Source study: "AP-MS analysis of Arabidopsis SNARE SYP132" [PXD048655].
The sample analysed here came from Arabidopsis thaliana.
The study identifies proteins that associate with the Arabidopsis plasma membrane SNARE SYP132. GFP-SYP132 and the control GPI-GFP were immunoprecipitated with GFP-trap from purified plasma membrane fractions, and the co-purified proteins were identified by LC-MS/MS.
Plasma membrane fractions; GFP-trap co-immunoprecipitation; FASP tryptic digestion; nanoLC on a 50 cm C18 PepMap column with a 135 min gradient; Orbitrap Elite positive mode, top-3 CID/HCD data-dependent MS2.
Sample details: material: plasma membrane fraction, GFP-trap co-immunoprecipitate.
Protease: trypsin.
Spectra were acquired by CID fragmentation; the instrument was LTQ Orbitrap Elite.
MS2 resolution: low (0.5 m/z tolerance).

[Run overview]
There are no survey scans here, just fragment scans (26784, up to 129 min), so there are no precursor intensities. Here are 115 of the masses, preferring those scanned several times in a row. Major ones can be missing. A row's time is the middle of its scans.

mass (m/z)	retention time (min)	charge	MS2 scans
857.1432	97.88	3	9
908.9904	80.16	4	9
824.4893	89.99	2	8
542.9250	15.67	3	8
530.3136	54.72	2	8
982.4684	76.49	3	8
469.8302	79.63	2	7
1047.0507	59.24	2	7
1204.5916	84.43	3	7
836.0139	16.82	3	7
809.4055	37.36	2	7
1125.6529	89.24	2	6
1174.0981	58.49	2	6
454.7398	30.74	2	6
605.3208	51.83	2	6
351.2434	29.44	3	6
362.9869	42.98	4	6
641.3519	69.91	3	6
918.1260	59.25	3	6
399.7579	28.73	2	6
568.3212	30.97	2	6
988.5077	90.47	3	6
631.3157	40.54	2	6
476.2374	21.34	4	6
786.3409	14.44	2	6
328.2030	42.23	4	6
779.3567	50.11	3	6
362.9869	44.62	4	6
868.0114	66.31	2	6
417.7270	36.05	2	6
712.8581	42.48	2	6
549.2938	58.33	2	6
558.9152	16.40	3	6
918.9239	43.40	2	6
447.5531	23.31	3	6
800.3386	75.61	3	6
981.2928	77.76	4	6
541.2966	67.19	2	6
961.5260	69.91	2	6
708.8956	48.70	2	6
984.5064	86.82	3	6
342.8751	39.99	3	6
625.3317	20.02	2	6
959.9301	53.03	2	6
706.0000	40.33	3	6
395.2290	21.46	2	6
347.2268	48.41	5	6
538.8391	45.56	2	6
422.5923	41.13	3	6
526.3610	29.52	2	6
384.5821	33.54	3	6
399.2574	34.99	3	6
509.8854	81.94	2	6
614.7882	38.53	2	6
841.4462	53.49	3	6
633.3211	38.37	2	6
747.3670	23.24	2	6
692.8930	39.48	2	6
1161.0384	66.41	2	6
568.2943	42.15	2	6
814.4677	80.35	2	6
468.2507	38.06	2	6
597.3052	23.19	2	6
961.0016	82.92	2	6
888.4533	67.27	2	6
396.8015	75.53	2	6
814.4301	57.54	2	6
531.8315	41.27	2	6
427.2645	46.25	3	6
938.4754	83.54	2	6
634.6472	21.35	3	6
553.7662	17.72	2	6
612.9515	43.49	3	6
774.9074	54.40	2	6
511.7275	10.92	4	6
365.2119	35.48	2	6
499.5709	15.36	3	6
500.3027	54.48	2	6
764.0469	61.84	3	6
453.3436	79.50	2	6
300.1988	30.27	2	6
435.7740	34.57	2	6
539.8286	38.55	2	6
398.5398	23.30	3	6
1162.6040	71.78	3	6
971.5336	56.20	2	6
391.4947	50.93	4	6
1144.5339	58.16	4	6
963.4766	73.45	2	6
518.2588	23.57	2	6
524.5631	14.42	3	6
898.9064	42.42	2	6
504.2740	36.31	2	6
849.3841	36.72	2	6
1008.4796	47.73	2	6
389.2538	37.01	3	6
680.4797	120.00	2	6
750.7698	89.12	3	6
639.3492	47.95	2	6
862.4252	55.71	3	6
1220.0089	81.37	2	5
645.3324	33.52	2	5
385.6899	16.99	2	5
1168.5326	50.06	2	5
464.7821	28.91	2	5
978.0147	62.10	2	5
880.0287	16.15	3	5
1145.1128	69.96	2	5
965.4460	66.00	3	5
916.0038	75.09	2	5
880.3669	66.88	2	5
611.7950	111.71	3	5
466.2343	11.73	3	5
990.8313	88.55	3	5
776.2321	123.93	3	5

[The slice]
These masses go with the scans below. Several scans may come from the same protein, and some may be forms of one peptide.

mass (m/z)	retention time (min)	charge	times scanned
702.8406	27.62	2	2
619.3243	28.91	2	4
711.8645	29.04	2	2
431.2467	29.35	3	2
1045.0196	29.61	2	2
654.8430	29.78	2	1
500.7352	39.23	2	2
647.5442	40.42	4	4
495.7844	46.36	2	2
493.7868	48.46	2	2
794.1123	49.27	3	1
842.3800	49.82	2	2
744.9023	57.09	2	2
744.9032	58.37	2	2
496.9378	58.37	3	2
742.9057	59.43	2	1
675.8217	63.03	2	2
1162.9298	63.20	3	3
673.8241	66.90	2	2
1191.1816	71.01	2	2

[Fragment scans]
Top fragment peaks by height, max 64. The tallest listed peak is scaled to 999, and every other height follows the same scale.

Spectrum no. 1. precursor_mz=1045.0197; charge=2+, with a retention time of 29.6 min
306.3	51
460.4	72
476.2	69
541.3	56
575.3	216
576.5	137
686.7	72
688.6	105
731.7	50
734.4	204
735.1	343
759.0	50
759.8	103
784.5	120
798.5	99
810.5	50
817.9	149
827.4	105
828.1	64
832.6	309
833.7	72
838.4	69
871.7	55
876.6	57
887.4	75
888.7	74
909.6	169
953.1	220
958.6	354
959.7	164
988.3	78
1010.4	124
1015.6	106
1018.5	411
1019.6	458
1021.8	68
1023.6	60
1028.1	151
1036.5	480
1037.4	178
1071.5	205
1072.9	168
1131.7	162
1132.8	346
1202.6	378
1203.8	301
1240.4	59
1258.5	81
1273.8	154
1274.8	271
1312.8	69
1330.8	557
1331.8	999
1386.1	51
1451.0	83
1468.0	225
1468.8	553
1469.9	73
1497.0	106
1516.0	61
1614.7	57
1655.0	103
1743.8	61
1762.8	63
Sequence: ANSYSVHGAALGEKEVEATR - 99%
Source protein: Transketolase-1, chloroplastic (TKL-1, Q8RWV0) (or a close relative)
Annotated peaks: 476.2 is y4, 575.3 is y5, 832.6 is y7, 1018.5 is y9, 1131.7 is y10, 1202.6 is y11, 1273.8 is y12, 1330.8 is y13, 1468.0 is y14, 734.4 is y14++, 827.4 is y16++, 887.4 is b9, 958.6 is b10, 1071.5 is b11, 1312.8 is y13-H2O, 798.5 is b8-H2O, 1497.0 is b15-H2O, 833.7 is y7 M+1, 959.7 is b10 M+1, 1203.8 is y11 M+1

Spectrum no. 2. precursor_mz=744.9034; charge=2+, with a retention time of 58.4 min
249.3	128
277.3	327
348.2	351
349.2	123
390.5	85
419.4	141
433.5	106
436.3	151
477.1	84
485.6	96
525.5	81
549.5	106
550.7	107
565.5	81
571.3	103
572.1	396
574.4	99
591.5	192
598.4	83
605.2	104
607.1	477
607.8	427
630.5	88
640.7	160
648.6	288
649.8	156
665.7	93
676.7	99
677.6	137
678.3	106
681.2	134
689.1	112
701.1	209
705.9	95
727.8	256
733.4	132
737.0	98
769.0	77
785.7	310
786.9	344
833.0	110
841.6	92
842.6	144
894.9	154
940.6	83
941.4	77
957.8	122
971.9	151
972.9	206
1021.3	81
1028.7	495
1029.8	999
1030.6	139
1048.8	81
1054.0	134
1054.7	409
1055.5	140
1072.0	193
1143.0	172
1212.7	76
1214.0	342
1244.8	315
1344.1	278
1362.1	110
Sequence: FEALGWHVIW[Trp->Kynurenin]VK - 85%
Source protein: Transketolase-1, chloroplastic (TKL-1, Q8RWV0) (or a close relative)
Annotated peaks: 436.3 is y3, 549.5 is y4, 648.6 is y5, 785.7 is y6, 971.9 is y7, 1028.7 is y8, 1212.7 is y10, 607.1 is y10++, 277.3 is b2, 348.2 is b3, 841.6 is b7, 940.6 is b8, 419.4 is y3-NH3, 630.5 is y5-H2O, 249.3 is a2, 433.5 is a4, 649.8 is y5 M+1

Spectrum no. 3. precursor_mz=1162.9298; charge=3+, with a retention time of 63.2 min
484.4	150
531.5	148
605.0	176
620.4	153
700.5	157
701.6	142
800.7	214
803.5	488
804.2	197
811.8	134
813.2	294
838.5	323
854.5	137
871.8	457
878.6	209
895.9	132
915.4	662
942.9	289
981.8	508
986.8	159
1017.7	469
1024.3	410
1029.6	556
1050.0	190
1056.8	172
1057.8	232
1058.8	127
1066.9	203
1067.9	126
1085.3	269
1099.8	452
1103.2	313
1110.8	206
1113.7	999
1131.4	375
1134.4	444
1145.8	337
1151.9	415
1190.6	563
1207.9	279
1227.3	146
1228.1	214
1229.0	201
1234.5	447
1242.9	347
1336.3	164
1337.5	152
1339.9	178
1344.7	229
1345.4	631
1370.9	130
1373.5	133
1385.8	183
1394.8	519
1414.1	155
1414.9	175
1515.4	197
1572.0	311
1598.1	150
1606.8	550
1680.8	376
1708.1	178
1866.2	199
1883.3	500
Sequence: TPGHPENFETPGIEVTTGPLGQGIAN[Deamidated]AVGLALAEK - 60%; TPGHPEN[Deamidated]FETPGIEVTTGPLGQGIANAVGLALAEK - 15%; TPGHPENFETPGIEVTTGPLGQ[Deamidated]GIANAVGLALAEK - 5%
The fragments leave the site open.
Source protein: Transketolase-1, chloroplastic (TKL-1, Q8RWV0), if the peptide is right
Annotated peaks (best match): 531.5 is y5, 800.7 is y8, 871.8 is y9, 986.8 is y10, 811.8 is y17++, 803.5 is b15++, 981.8 is b19++, 1066.9 is b21++, 1606.8 is b33++, 1057.8 is b21-H2O++ or y11

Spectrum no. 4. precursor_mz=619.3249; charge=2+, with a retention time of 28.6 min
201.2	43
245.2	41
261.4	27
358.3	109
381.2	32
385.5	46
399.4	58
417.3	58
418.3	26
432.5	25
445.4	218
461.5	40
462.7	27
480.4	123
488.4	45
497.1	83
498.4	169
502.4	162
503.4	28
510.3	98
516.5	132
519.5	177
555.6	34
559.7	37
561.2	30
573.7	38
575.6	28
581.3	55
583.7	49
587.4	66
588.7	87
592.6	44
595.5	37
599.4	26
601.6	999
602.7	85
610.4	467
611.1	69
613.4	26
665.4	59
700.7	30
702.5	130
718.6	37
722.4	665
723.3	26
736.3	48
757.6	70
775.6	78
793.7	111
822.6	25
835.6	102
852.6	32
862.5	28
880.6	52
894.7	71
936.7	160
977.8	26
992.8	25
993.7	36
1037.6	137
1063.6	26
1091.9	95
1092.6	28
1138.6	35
Sequence: VTTTIGYGSPNK - 99%
Source protein: Transketolase-1, chloroplastic (TKL-1, Q8RWV0) (or a close relative)
Annotated peaks: 261.4 is y2, 358.3 is y3, 445.4 is y4, 502.4 is y5, 665.4 is y6, 722.4 is y7, 835.6 is y8, 936.7 is y9, 1037.6 is y10, 519.5 is y10++, 201.2 is b2, 516.5 is b5, 793.7 is b8, 880.6 is b9, 1091.9 is b11, 385.5 is b4-H2O, 498.4 is b5-H2O, 555.6 is b6-H2O, 718.6 is b7-H2O, 775.6 is b8-H2O, 862.5 is b9-H2O, 488.4 is a5, 852.6 is a9, 610.4 is prec-H2O++, 503.4 is y5 M+1, 723.3 is y7 M+1

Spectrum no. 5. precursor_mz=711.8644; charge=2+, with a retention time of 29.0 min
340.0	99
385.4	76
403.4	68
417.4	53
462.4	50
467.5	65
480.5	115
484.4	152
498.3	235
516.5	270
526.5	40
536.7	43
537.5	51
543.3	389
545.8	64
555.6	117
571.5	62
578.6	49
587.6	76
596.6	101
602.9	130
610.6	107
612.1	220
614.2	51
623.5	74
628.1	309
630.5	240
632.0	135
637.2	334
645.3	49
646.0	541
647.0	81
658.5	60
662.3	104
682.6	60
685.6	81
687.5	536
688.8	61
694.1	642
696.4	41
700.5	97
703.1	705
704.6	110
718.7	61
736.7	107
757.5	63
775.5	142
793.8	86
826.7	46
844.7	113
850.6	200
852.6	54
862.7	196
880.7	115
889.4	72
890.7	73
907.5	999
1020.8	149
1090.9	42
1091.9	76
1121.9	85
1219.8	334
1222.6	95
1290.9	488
Compared with scan 4, this peptide measures about 185.08 Da heavier. Shared peaks include that scan's b5 and b9. Moved by the same mass: that scan's y3 to 543.3 (y5 here), y4 to 630.5 (y6 here), y5 to 687.5 (y7 here), y6 to 850.6 (y8 here), y7 to 907.5 (y9 here).
Sequence: VTTTIGYGSPNKAN - 99%
Source protein: Transketolase-1, chloroplastic (TKL-1, Q8RWV0) (or a close relative)
Annotated peaks: 543.3 is y5, 630.5 is y6, 687.5 is y7, 850.6 is y8, 907.5 is y9, 1020.8 is y10, 1121.9 is y11, 612.1 is y12++, 403.4 is b4, 516.5 is b5, 736.7 is b7, 880.7 is b9, 1219.8 is b12, 610.6 is b12++, 1290.9 is b13, 646.0 is b13++, 526.5 is y5-NH3, 890.7 is y9-NH3, 602.9 is y12-H2O++, 385.4 is b4-H2O, 498.3 is b5-H2O, 555.6 is b6-H2O, 718.7 is b7-H2O, 775.5 is b8-H2O, 862.7 is b9-H2O, 852.6 is a9, 703.1 is prec-H2O++

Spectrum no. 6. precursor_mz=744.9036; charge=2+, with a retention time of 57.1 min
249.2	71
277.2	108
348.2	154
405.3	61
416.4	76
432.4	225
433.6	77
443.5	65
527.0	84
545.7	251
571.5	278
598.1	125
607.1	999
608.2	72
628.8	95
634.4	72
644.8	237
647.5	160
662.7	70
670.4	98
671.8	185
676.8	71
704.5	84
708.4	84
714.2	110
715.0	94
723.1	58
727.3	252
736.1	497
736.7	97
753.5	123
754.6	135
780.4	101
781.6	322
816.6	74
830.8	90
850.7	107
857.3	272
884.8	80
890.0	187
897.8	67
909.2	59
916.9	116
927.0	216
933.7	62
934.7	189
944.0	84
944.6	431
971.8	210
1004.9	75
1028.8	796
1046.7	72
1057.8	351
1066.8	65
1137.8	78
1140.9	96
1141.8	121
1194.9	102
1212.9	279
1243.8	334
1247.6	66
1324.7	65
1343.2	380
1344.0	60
Same precursor as scan 2. A modification may sit on another residue here, which would move the fragments between the two sites. The peaks in common include scan 2's b2, b3, y7, y8, y10 and y10++.
Sequence: FEALGW[Trp->Kynurenin]HVIWVK - 90%
Source protein: Transketolase-1, chloroplastic (TKL-1, Q8RWV0) (or a close relative)
Annotated peaks: 432.4 is y3, 545.7 is y4, 644.8 is y5, 781.6 is y6, 971.8 is y7, 1028.8 is y8, 1141.8 is y9, 571.5 is y9++, 1212.9 is y10, 607.1 is y10++, 671.8 is y11++, 277.2 is b2, 348.2 is b3, 708.4 is b6, 944.6 is b8, 1057.8 is b9, 1243.8 is b10, 1343.2 is b11, 662.7 is y11-H2O++, 443.5 is b4-H2O, 249.2 is a2, 736.1 is prec-H2O++, 1344.0 is b11 M+1

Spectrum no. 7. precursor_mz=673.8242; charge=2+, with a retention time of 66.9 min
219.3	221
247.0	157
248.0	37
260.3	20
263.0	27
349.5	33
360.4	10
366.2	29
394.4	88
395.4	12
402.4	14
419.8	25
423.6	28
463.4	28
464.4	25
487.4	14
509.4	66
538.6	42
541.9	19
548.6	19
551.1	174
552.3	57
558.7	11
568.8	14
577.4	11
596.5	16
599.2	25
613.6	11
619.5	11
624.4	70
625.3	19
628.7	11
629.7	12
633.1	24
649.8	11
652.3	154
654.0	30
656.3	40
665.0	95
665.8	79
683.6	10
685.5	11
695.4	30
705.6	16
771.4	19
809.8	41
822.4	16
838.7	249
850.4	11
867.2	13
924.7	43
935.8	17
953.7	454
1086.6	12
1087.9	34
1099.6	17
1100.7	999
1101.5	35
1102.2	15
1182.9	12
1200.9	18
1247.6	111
Sequence: VFFDWNDYLK - 99%
Source protein: Serine--glyoxylate aminotransferase (AGT1, Q56YA5)
Annotated peaks: 260.3 is y2, 423.6 is y3, 538.6 is y4, 652.3 is y5, 838.7 is y6, 953.7 is y7, 1100.7 is y8, 551.1 is y8++, 1247.6 is y9, 394.4 is b3, 509.4 is b4, 695.4 is b5, 809.8 is b6, 924.7 is b7, 1087.9 is b8, 219.3 is a2, 366.2 is a3, 247.0 is b2 or b4-NH3++, 665.0 is prec-H2O++, 395.4 is b3 M+1

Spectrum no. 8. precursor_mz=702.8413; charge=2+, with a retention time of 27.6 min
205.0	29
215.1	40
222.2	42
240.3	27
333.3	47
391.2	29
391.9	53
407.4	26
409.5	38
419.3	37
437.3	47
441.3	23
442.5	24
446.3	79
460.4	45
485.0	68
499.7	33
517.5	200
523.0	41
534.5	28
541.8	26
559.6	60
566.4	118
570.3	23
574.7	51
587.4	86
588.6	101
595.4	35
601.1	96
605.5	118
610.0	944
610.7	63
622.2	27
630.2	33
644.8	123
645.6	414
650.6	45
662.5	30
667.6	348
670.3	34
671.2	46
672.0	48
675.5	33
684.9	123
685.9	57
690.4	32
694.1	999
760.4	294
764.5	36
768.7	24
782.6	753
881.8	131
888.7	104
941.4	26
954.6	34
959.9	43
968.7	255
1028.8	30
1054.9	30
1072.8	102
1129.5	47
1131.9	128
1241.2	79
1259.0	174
Sequence: AN[Deamidated]SYSVHGAALGEK - 98%
Source protein: Transketolase-1, chloroplastic (TKL-1, Q8RWV0) (or a close relative)
Annotated peaks: 333.3 is y3, 517.5 is y5, 588.6 is y6, 645.6 is y7, 782.6 is y8, 881.8 is y9, 968.7 is y10, 485.0 is y10++, 1131.9 is y11, 566.4 is y11++, 610.0 is y12++, 667.6 is y13++, 437.3 is b4, 760.4 is b7, 888.7 is b9, 1072.8 is b11, 1259.0 is b13, 764.5 is y8-H2O, 601.1 is y12-H2O++, 419.3 is b4-H2O, 605.5 is b6-H2O, 595.4 is a6, 694.1 is prec-H2O++

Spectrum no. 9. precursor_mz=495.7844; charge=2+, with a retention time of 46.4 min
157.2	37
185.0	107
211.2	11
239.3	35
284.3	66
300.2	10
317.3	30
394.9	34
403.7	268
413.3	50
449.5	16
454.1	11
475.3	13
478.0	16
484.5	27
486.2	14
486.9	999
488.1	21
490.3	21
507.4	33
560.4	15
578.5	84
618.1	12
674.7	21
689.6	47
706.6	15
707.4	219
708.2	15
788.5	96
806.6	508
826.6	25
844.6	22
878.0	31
Sequence: LAVEAW[Trp->Kynurenin]GLK - 90%
Source protein: Serine--glyoxylate aminotransferase (AGT1, Q56YA5)
Annotated peaks: 317.3 is y3, 507.4 is y4, 578.5 is y5, 707.4 is y6, 806.6 is y7, 403.7 is y7++, 284.3 is b3, 413.3 is b4, 484.5 is b5, 674.7 is b6, 844.6 is b8, 788.5 is y7-H2O, 394.9 is y7-H2O++, 826.6 is b8-H2O, 157.2 is a2, 486.9 is prec-H2O++

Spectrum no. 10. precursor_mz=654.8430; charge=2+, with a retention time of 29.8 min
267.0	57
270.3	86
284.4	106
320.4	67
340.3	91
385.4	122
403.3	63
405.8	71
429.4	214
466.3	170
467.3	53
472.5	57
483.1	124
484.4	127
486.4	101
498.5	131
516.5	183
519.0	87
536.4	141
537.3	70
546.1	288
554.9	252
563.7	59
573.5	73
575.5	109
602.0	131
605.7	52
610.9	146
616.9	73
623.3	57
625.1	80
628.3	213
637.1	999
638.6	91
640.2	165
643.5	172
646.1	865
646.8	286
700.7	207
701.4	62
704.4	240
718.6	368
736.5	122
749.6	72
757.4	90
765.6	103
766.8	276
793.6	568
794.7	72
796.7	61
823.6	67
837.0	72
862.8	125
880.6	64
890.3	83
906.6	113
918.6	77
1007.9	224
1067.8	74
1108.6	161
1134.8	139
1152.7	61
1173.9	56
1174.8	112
Against scan 4, this peptide measures about 71.04 Da heavier. Recurring here: scan 4's b9. Shifted by that mass, divided by the ion's charge: that scan's y3 to 429.4 (y4 here), y7 to 793.6 (y8 here), y8 to 906.6 (y9 here), y10 to 1108.6 (y11 here), y10++ to 554.9 (y11++ here).
Sequence: VTTTIGYGSPNKA - 99%
Source protein: Transketolase-1, chloroplastic (TKL-1, Q8RWV0) (or a close relative)
Annotated peaks: 429.4 is y4, 793.6 is y8, 906.6 is y9, 1108.6 is y11, 554.9 is y11++, 605.7 is y12++, 403.3 is b4, 880.6 is b9, 284.4 is b3-H2O, 385.4 is b4-H2O, 718.6 is b7-H2O, 765.6 is a8, 498.5 is b5-H2O or y5-H2O, 516.5 is b5 or y5, 736.5 is y7 or b7, 646.1 is prec-H2O++, 794.7 is y8 M+1

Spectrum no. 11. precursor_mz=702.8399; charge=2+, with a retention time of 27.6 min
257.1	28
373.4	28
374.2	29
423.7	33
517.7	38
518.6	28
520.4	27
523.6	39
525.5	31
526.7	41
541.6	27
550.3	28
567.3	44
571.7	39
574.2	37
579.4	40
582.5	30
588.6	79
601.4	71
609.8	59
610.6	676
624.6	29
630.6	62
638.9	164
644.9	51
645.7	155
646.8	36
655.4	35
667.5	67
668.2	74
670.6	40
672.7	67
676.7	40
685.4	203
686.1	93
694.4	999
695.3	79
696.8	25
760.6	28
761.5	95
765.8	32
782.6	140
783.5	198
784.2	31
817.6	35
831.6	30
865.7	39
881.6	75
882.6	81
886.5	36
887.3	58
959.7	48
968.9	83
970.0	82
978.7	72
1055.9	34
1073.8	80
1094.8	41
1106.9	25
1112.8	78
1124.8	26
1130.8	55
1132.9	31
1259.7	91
Same precursor as scan 8 and at about the same time. Shared peaks include that scan's b7, y5, y6, y7, y8, y9 and y10.
Sequence: AN[Deamidated]SYSVHGAALGEK - 85%
Source protein: Transketolase-1, chloroplastic (TKL-1, Q8RWV0) (or a close relative)
Annotated peaks: 517.7 is y5, 588.6 is y6, 645.7 is y7, 782.6 is y8, 881.6 is y9, 968.9 is y10, 760.6 is b7, 817.6 is b8, 959.7 is b10, 1112.8 is b12-NH3, 646.8 is y7 M+1

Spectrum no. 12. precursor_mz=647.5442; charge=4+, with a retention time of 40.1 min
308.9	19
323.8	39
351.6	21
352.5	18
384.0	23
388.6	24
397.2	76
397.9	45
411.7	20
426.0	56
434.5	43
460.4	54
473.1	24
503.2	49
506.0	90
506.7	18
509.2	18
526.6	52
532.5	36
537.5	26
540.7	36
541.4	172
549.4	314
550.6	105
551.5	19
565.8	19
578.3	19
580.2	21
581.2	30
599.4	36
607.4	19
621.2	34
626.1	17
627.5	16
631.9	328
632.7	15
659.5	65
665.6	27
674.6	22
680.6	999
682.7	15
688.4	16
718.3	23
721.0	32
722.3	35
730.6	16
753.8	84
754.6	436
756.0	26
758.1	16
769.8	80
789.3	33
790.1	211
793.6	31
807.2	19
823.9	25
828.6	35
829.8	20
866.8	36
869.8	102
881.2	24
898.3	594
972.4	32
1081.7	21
Sequence: not identified

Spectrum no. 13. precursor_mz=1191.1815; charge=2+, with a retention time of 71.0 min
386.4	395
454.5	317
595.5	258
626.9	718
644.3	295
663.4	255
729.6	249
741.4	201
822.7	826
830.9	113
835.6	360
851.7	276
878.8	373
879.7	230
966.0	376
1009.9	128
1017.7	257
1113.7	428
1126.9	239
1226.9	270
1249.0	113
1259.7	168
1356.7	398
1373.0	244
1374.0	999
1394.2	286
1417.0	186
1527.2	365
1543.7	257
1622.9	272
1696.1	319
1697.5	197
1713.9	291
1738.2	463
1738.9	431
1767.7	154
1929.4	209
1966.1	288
Sequence: LILLTDVAGILENKEDPSSLIK - 60%
Source protein: Acetylglutamate kinase, chloroplastic (NAGK, Q9SCL7), if the peptide is right
Annotated peaks: 644.3 is y6, 1259.7 is y11, 1373.0 is y12, 1009.9 is b10, 1622.9 is b15, 1738.2 is b16, 741.4 is y7-H2O

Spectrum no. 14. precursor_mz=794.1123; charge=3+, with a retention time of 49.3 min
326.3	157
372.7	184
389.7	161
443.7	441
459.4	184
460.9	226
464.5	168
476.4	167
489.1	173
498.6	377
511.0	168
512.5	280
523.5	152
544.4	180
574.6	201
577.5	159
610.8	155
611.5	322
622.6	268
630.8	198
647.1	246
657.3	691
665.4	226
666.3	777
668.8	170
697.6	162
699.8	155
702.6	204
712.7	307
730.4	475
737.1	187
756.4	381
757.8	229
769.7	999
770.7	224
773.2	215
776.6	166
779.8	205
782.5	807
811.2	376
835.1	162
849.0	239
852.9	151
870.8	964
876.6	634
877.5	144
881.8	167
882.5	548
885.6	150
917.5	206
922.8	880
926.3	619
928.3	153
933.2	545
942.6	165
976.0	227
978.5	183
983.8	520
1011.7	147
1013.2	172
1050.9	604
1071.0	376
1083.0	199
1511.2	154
Sequence: ATEEVVGHVKPYSITGTLPLIR - 99%
Source protein: Acetylornithine deacetylase (At4g17830, Q9C5C4)
Annotated peaks: 498.6 is y4, 712.7 is y6, 769.7 is y7, 870.8 is y8, 983.8 is y9, 1071.0 is y10, 666.3 is y12++, 730.4 is y13++, 779.8 is y14++, 876.6 is y16++, 926.3 is y17++, 976.0 is y18++, 737.1 is y20+++, 922.8 is b9, 1050.9 is b10, 574.6 is b11++, 699.8 is b13++, 1511.2 is b14, 756.4 is b14++, 835.1 is b16++, 885.6 is b17++, 852.9 is y8-H2O, 917.5 is y17-H2O++, 512.5 is b5-H2O, 647.1 is b12-H2O++, 933.2 is b18-H2O++, 611.5 is y5 or b6-H2O, 770.7 is y7 M+1

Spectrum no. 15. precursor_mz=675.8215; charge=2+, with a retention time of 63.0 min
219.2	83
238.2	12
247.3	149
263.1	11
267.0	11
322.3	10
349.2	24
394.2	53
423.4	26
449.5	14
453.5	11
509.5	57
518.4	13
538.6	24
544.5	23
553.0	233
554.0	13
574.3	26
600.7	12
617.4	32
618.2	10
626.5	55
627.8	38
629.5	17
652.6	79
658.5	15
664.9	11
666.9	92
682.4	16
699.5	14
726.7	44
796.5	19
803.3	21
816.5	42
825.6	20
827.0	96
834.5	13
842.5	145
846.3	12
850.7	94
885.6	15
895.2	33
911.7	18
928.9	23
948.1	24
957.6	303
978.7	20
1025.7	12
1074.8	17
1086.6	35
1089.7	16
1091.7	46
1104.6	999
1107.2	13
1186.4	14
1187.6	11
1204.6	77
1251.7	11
Compared with scan 7, this peptide measures about 3.99 Da heavier. The peaks in common include that scan's b3, b4, y3, y4 and y5. Moved by the same mass, divided by the ion's charge: scan 7's b8 to 1091.7, y6 to 842.5, y7 to 957.6, y8 to 1104.6, y8++ to 553.0.
Sequence: VFFDW[Trp->Kynurenin]NDYLK - 90%
Source protein: Serine--glyoxylate aminotransferase (AGT1, Q56YA5)
Annotated peaks: 423.4 is y3, 538.6 is y4, 652.6 is y5, 842.5 is y6, 957.6 is y7, 1104.6 is y8, 553.0 is y8++, 626.5 is y9++, 247.3 is b2, 394.2 is b3, 509.5 is b4, 1091.7 is b8, 1204.6 is b9, 825.6 is y6-NH3, 1086.6 is y8-H2O, 617.4 is y9-H2O++, 219.2 is a2, 666.9 is prec-H2O++

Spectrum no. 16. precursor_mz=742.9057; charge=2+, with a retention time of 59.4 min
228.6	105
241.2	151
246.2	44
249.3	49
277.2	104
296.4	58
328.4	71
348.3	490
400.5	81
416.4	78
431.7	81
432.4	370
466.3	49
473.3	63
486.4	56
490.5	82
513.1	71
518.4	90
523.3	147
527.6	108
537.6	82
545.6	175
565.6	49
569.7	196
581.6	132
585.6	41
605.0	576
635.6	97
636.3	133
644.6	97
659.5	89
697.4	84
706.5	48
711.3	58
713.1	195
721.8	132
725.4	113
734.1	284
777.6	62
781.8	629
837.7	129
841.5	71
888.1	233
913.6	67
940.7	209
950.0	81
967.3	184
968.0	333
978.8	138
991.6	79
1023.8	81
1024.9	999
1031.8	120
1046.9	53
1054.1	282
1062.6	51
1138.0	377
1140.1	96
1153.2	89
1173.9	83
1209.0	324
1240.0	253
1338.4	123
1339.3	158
Against scan 2, the neutral mass is about 4.00 Da lighter. The peaks in common include scan 2's b3, b7 and b8. Shifted by that mass: that scan's y3 to 432.4, y4 to 545.6, y5 to 644.6, y6 to 781.8, y7 to 968.0.
Sequence: FEALGWHVIWVK - 99%
Source protein: Transketolase-1, chloroplastic (TKL-1, Q8RWV0) (or a close relative)
Annotated peaks: 432.4 is y3, 545.6 is y4, 644.6 is y5, 781.8 is y6, 968.0 is y7, 1024.9 is y8, 513.1 is y8++, 1138.0 is y9, 569.7 is y9++, 1209.0 is y10, 605.0 is y10++, 348.3 is b3, 518.4 is b5, 841.5 is b7, 940.7 is b8, 1240.0 is b10, 249.3 is a2, 490.5 is a5, 527.6 is y4-H2O or b9++, 734.1 is prec-H2O++

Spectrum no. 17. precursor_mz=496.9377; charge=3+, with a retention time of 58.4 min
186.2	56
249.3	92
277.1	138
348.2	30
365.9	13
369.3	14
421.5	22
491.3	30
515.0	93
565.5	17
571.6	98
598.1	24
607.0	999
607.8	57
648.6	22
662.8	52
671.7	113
Sequence: FEALGWHVIW[Trp->Kynurenin]VK - 30%; FEALGW[Trp->Kynurenin]HVIWVK - 5%
The fragments leave the site open.
Source protein: Transketolase-1, chloroplastic (TKL-1, Q8RWV0) (or a close relative), if the peptide is right
Annotated peaks (best match): 648.6 is y5, 515.0 is y8++, 571.6 is y9++, 607.0 is y10++, 277.1 is b2, 348.2 is b3, 421.5 is b7++, 598.1 is y10-H2O++, 249.3 is a2, 671.7 is y11++ or b11++, 491.3 is prec-H2O+++

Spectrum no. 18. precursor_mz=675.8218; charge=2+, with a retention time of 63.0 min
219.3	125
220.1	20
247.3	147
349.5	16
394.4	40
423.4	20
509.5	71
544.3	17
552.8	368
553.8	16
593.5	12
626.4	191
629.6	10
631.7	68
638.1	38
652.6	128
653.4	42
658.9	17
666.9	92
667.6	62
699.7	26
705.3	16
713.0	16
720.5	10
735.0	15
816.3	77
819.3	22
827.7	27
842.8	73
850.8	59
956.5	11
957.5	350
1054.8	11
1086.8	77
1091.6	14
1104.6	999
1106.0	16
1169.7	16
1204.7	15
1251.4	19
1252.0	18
Same precursor as scan 15 and at about the same time. Shared peaks include scan 15's b9, y3, y5, y6, y7, y8, y8++ and y9++.
Sequence: VFFDW[Trp->Kynurenin]NDYLK - 90%
Source protein: Serine--glyoxylate aminotransferase (AGT1, Q56YA5)
Annotated peaks: 423.4 is y3, 652.6 is y5, 842.8 is y6, 957.5 is y7, 1104.6 is y8, 552.8 is y8++, 626.4 is y9++, 247.3 is b2, 394.4 is b3, 509.5 is b4, 699.7 is b5, 1091.6 is b8, 1204.7 is b9, 1086.8 is y8-H2O, 219.3 is a2, 666.9 is prec-H2O++, 653.4 is y5 M+1

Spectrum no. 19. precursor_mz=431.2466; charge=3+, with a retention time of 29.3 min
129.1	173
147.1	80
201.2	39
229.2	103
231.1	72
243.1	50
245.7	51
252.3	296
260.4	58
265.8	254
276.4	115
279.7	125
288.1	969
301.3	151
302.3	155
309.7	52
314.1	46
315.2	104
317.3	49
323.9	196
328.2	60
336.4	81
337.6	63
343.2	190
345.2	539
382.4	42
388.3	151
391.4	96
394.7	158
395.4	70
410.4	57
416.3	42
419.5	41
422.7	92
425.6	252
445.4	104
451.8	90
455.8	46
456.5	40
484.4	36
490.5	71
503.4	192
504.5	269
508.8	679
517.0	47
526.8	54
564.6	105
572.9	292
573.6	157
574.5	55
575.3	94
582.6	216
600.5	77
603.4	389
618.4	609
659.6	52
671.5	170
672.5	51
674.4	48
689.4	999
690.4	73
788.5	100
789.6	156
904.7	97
Sequence: FKDLVADDKLK - 99%
Source protein: Leucine-rich repeat (LRR) family protein (AN1_LOCUS4092, A0A654EST8)
Annotated peaks: 147.1 is y1, 388.3 is y3, 503.4 is y4, 252.3 is y4++, 618.4 is y5, 309.7 is y5++, 689.4 is y6, 345.2 is y6++, 788.5 is y7, 394.7 is y7++, 451.8 is y8++, 508.8 is y9++, 572.9 is y10++, 603.4 is b5, 302.3 is b5++, 674.4 is b6, 517.0 is b9++, 573.6 is b10++, 129.1 is y1-H2O, 671.5 is y6-H2O, 336.4 is y6-H2O++, 425.6 is prec-H2O+++, 672.5 is y6-H2O M+1, 690.4 is y6 M+1

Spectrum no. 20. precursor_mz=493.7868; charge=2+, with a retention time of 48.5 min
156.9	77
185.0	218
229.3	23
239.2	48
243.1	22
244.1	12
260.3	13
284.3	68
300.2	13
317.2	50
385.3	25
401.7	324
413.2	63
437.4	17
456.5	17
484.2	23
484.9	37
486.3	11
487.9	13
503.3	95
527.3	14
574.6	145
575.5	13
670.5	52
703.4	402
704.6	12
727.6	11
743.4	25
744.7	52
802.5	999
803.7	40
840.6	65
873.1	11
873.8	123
Compared with scan 9, this peptide measures about 4.00 Da lighter. Recurring here: that scan's b3, b4, b5 and y3. Shifted by that mass: that scan's b6 to 670.5, b8 to 840.6, y4 to 503.3, y5 to 574.6, y6 to 703.4.
Sequence: LAVEAWGLK - 99%
Source protein: Serine--glyoxylate aminotransferase (AGT1, Q56YA5)
Annotated peaks: 260.3 is y2, 317.2 is y3, 503.3 is y4, 574.6 is y5, 703.4 is y6, 802.5 is y7, 401.7 is y7++, 873.8 is y8, 185.0 is b2, 284.3 is b3, 413.2 is b4, 484.2 is b5, 670.5 is b6, 840.6 is b8, 385.3 is a4, 484.9 is prec-H2O++, 575.5 is y5 M+1, 704.6 is y6 M+1

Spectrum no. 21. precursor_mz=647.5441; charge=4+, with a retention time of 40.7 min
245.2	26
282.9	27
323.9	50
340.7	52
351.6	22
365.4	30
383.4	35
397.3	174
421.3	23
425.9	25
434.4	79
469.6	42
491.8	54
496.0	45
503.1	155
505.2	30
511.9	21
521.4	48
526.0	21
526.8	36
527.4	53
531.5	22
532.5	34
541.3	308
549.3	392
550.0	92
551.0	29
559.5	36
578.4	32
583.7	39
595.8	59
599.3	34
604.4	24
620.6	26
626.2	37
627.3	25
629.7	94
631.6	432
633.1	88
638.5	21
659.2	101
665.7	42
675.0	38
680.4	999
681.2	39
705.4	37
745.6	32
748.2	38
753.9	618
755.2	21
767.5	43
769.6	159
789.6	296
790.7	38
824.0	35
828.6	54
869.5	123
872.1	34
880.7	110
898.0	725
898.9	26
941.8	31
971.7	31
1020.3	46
Sequence: SGHPGLPM[Dioxidation]GC[Carbamidomethyl]APMAHILYDEVM[Oxidation]R - 45%; SGHPGLPMGC[Carbamidomethyl]APM[Dioxidation]AHILYDEVM[Oxidation]R - 40%
The fragments leave the site open.
Source protein: Transketolase-1, chloroplastic (TKL-1, Q8RWV0)
Annotated peaks (best match): 421.3 is y3, 631.6 is y10++, 769.6 is y20+++, 767.5 is b15++, 824.0 is b16++, 880.7 is b17++, 549.3 is b6 or b11++, 680.4 is y17+++ or b19+++

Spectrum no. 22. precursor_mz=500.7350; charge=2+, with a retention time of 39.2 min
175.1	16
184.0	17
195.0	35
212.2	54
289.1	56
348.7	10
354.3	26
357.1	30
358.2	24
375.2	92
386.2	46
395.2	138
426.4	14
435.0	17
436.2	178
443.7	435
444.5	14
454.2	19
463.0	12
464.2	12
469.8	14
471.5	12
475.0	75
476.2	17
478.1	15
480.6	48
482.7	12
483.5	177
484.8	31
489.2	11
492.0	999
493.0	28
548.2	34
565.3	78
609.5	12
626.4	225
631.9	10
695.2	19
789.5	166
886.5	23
Sequence: NPYW[Trp->Kynurenin]FNR - 90%
Source protein: Transketolase-1, chloroplastic (TKL-1, Q8RWV0) (or a close relative)
Annotated peaks: 175.1 is y1, 289.1 is y2, 436.2 is y3, 626.4 is y4, 789.5 is y5, 395.2 is y5++, 886.5 is y6, 443.7 is y6++, 212.2 is b2, 375.2 is b3, 565.3 is b4, 195.0 is b2-NH3, 357.1 is b3-H2O, 548.2 is b4-NH3, 492.0 is prec-H2O++

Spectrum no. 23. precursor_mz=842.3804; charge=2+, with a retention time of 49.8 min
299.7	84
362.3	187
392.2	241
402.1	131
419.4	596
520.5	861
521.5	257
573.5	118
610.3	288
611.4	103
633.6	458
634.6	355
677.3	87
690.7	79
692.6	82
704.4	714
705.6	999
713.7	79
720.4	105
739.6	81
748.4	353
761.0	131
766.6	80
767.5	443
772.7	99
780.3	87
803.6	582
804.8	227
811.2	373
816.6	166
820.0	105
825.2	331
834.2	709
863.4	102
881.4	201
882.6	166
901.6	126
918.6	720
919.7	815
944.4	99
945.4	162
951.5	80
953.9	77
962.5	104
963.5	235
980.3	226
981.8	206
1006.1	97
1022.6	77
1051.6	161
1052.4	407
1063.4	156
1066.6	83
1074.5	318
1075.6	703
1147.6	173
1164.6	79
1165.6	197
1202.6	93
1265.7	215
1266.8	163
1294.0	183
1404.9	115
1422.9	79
Sequence: M[Oxidation]DEW[Dioxidation]GVDVALTGSQK - 90%
Source protein: Serine--glyoxylate aminotransferase (AGT1, Q56YA5)
Annotated peaks: 362.3 is y3, 419.4 is y4, 520.5 is y5, 633.6 is y6, 704.4 is y7, 803.6 is y8, 918.6 is y9, 1074.5 is y11, 392.2 is b3, 610.3 is b4, 766.6 is b6, 881.4 is b7, 980.3 is b8, 1051.6 is b9, 1164.6 is b10, 1265.7 is b11, 901.6 is y9-NH3, 748.4 is b6-H2O, 863.4 is b7-H2O, 962.5 is b8-H2O, 521.5 is y5 M+1, 611.4 is b4 M+1, 1266.8 is b11 M+1

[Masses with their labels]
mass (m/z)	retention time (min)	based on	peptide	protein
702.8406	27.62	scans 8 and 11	AN[Deamidated]SYSVHGAALGEK	TKL-1 (or a close relative)
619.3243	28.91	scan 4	VTTTIGYGSPNK	TKL-1 (or a close relative)
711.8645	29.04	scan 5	VTTTIGYGSPNKAN	TKL-1 (or a close relative)
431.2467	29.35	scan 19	FKDLVADDKLK	Leucine-rich repeat (LRR) family protein (A0A654EST8)
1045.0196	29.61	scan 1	ANSYSVHGAALGEKEVEATR	TKL-1 (or a close relative)
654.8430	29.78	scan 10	VTTTIGYGSPNKA	TKL-1 (or a close relative)
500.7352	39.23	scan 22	NPYW[Trp->Kynurenin]FNR	TKL-1 (or a close relative)
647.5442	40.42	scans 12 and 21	SGHPGLPM[Dioxidation]GC[Carbamidomethyl]APMAHILYDEVM[Oxidation]R (site uncertain)	TKL-1
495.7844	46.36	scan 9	LAVEAW[Trp->Kynurenin]GLK	AGT1
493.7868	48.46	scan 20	LAVEAWGLK	AGT1
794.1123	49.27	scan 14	ATEEVVGHVKPYSITGTLPLIR	At4g17830
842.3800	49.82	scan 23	M[Oxidation]DEW[Dioxidation]GVDVALTGSQK	AGT1
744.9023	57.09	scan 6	FEALGW[Trp->Kynurenin]HVIWVK	TKL-1 (or a close relative)
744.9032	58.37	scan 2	FEALGWHVIW[Trp->Kynurenin]VK	TKL-1 (or a close relative)
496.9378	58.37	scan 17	FEALGWHVIW[Trp->Kynurenin]VK (only a guess)	TKL-1 (or a close relative), if the peptide is right
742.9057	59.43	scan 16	FEALGWHVIWVK	TKL-1 (or a close relative)
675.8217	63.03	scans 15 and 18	VFFDW[Trp->Kynurenin]NDYLK	AGT1
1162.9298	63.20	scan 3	TPGHPENFETPGIEVTTGPLGQGIAN[Deamidated]AVGLALAEK (uncertain)	TKL-1, if the peptide is right
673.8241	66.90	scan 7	VFFDWNDYLK	AGT1
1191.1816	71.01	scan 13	LILLTDVAGILENKEDPSSLIK (uncertain)	NAGK, if the peptide is right

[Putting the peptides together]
- Scans 1, 2, 4, 5, 6, 8, 10, 11, 16, 21 and 22: 8 peptides of Transketolase-1, chloroplastic (TKL-1, Q8RWV0). These scans cover residues 101-123, 128-134, 283-294 and 322-353 of its 741 residues. 7 of the peptides could also come from a close relative. Scans 3 and 17 may belong here too.
- Scans 7, 9, 15, 18, 20 and 23: 3 peptides of Serine--glyoxylate aminotransferase (AGT1, Q56YA5). These scans cover residues 187-201, 230-239 and 287-295 of its 401 residues.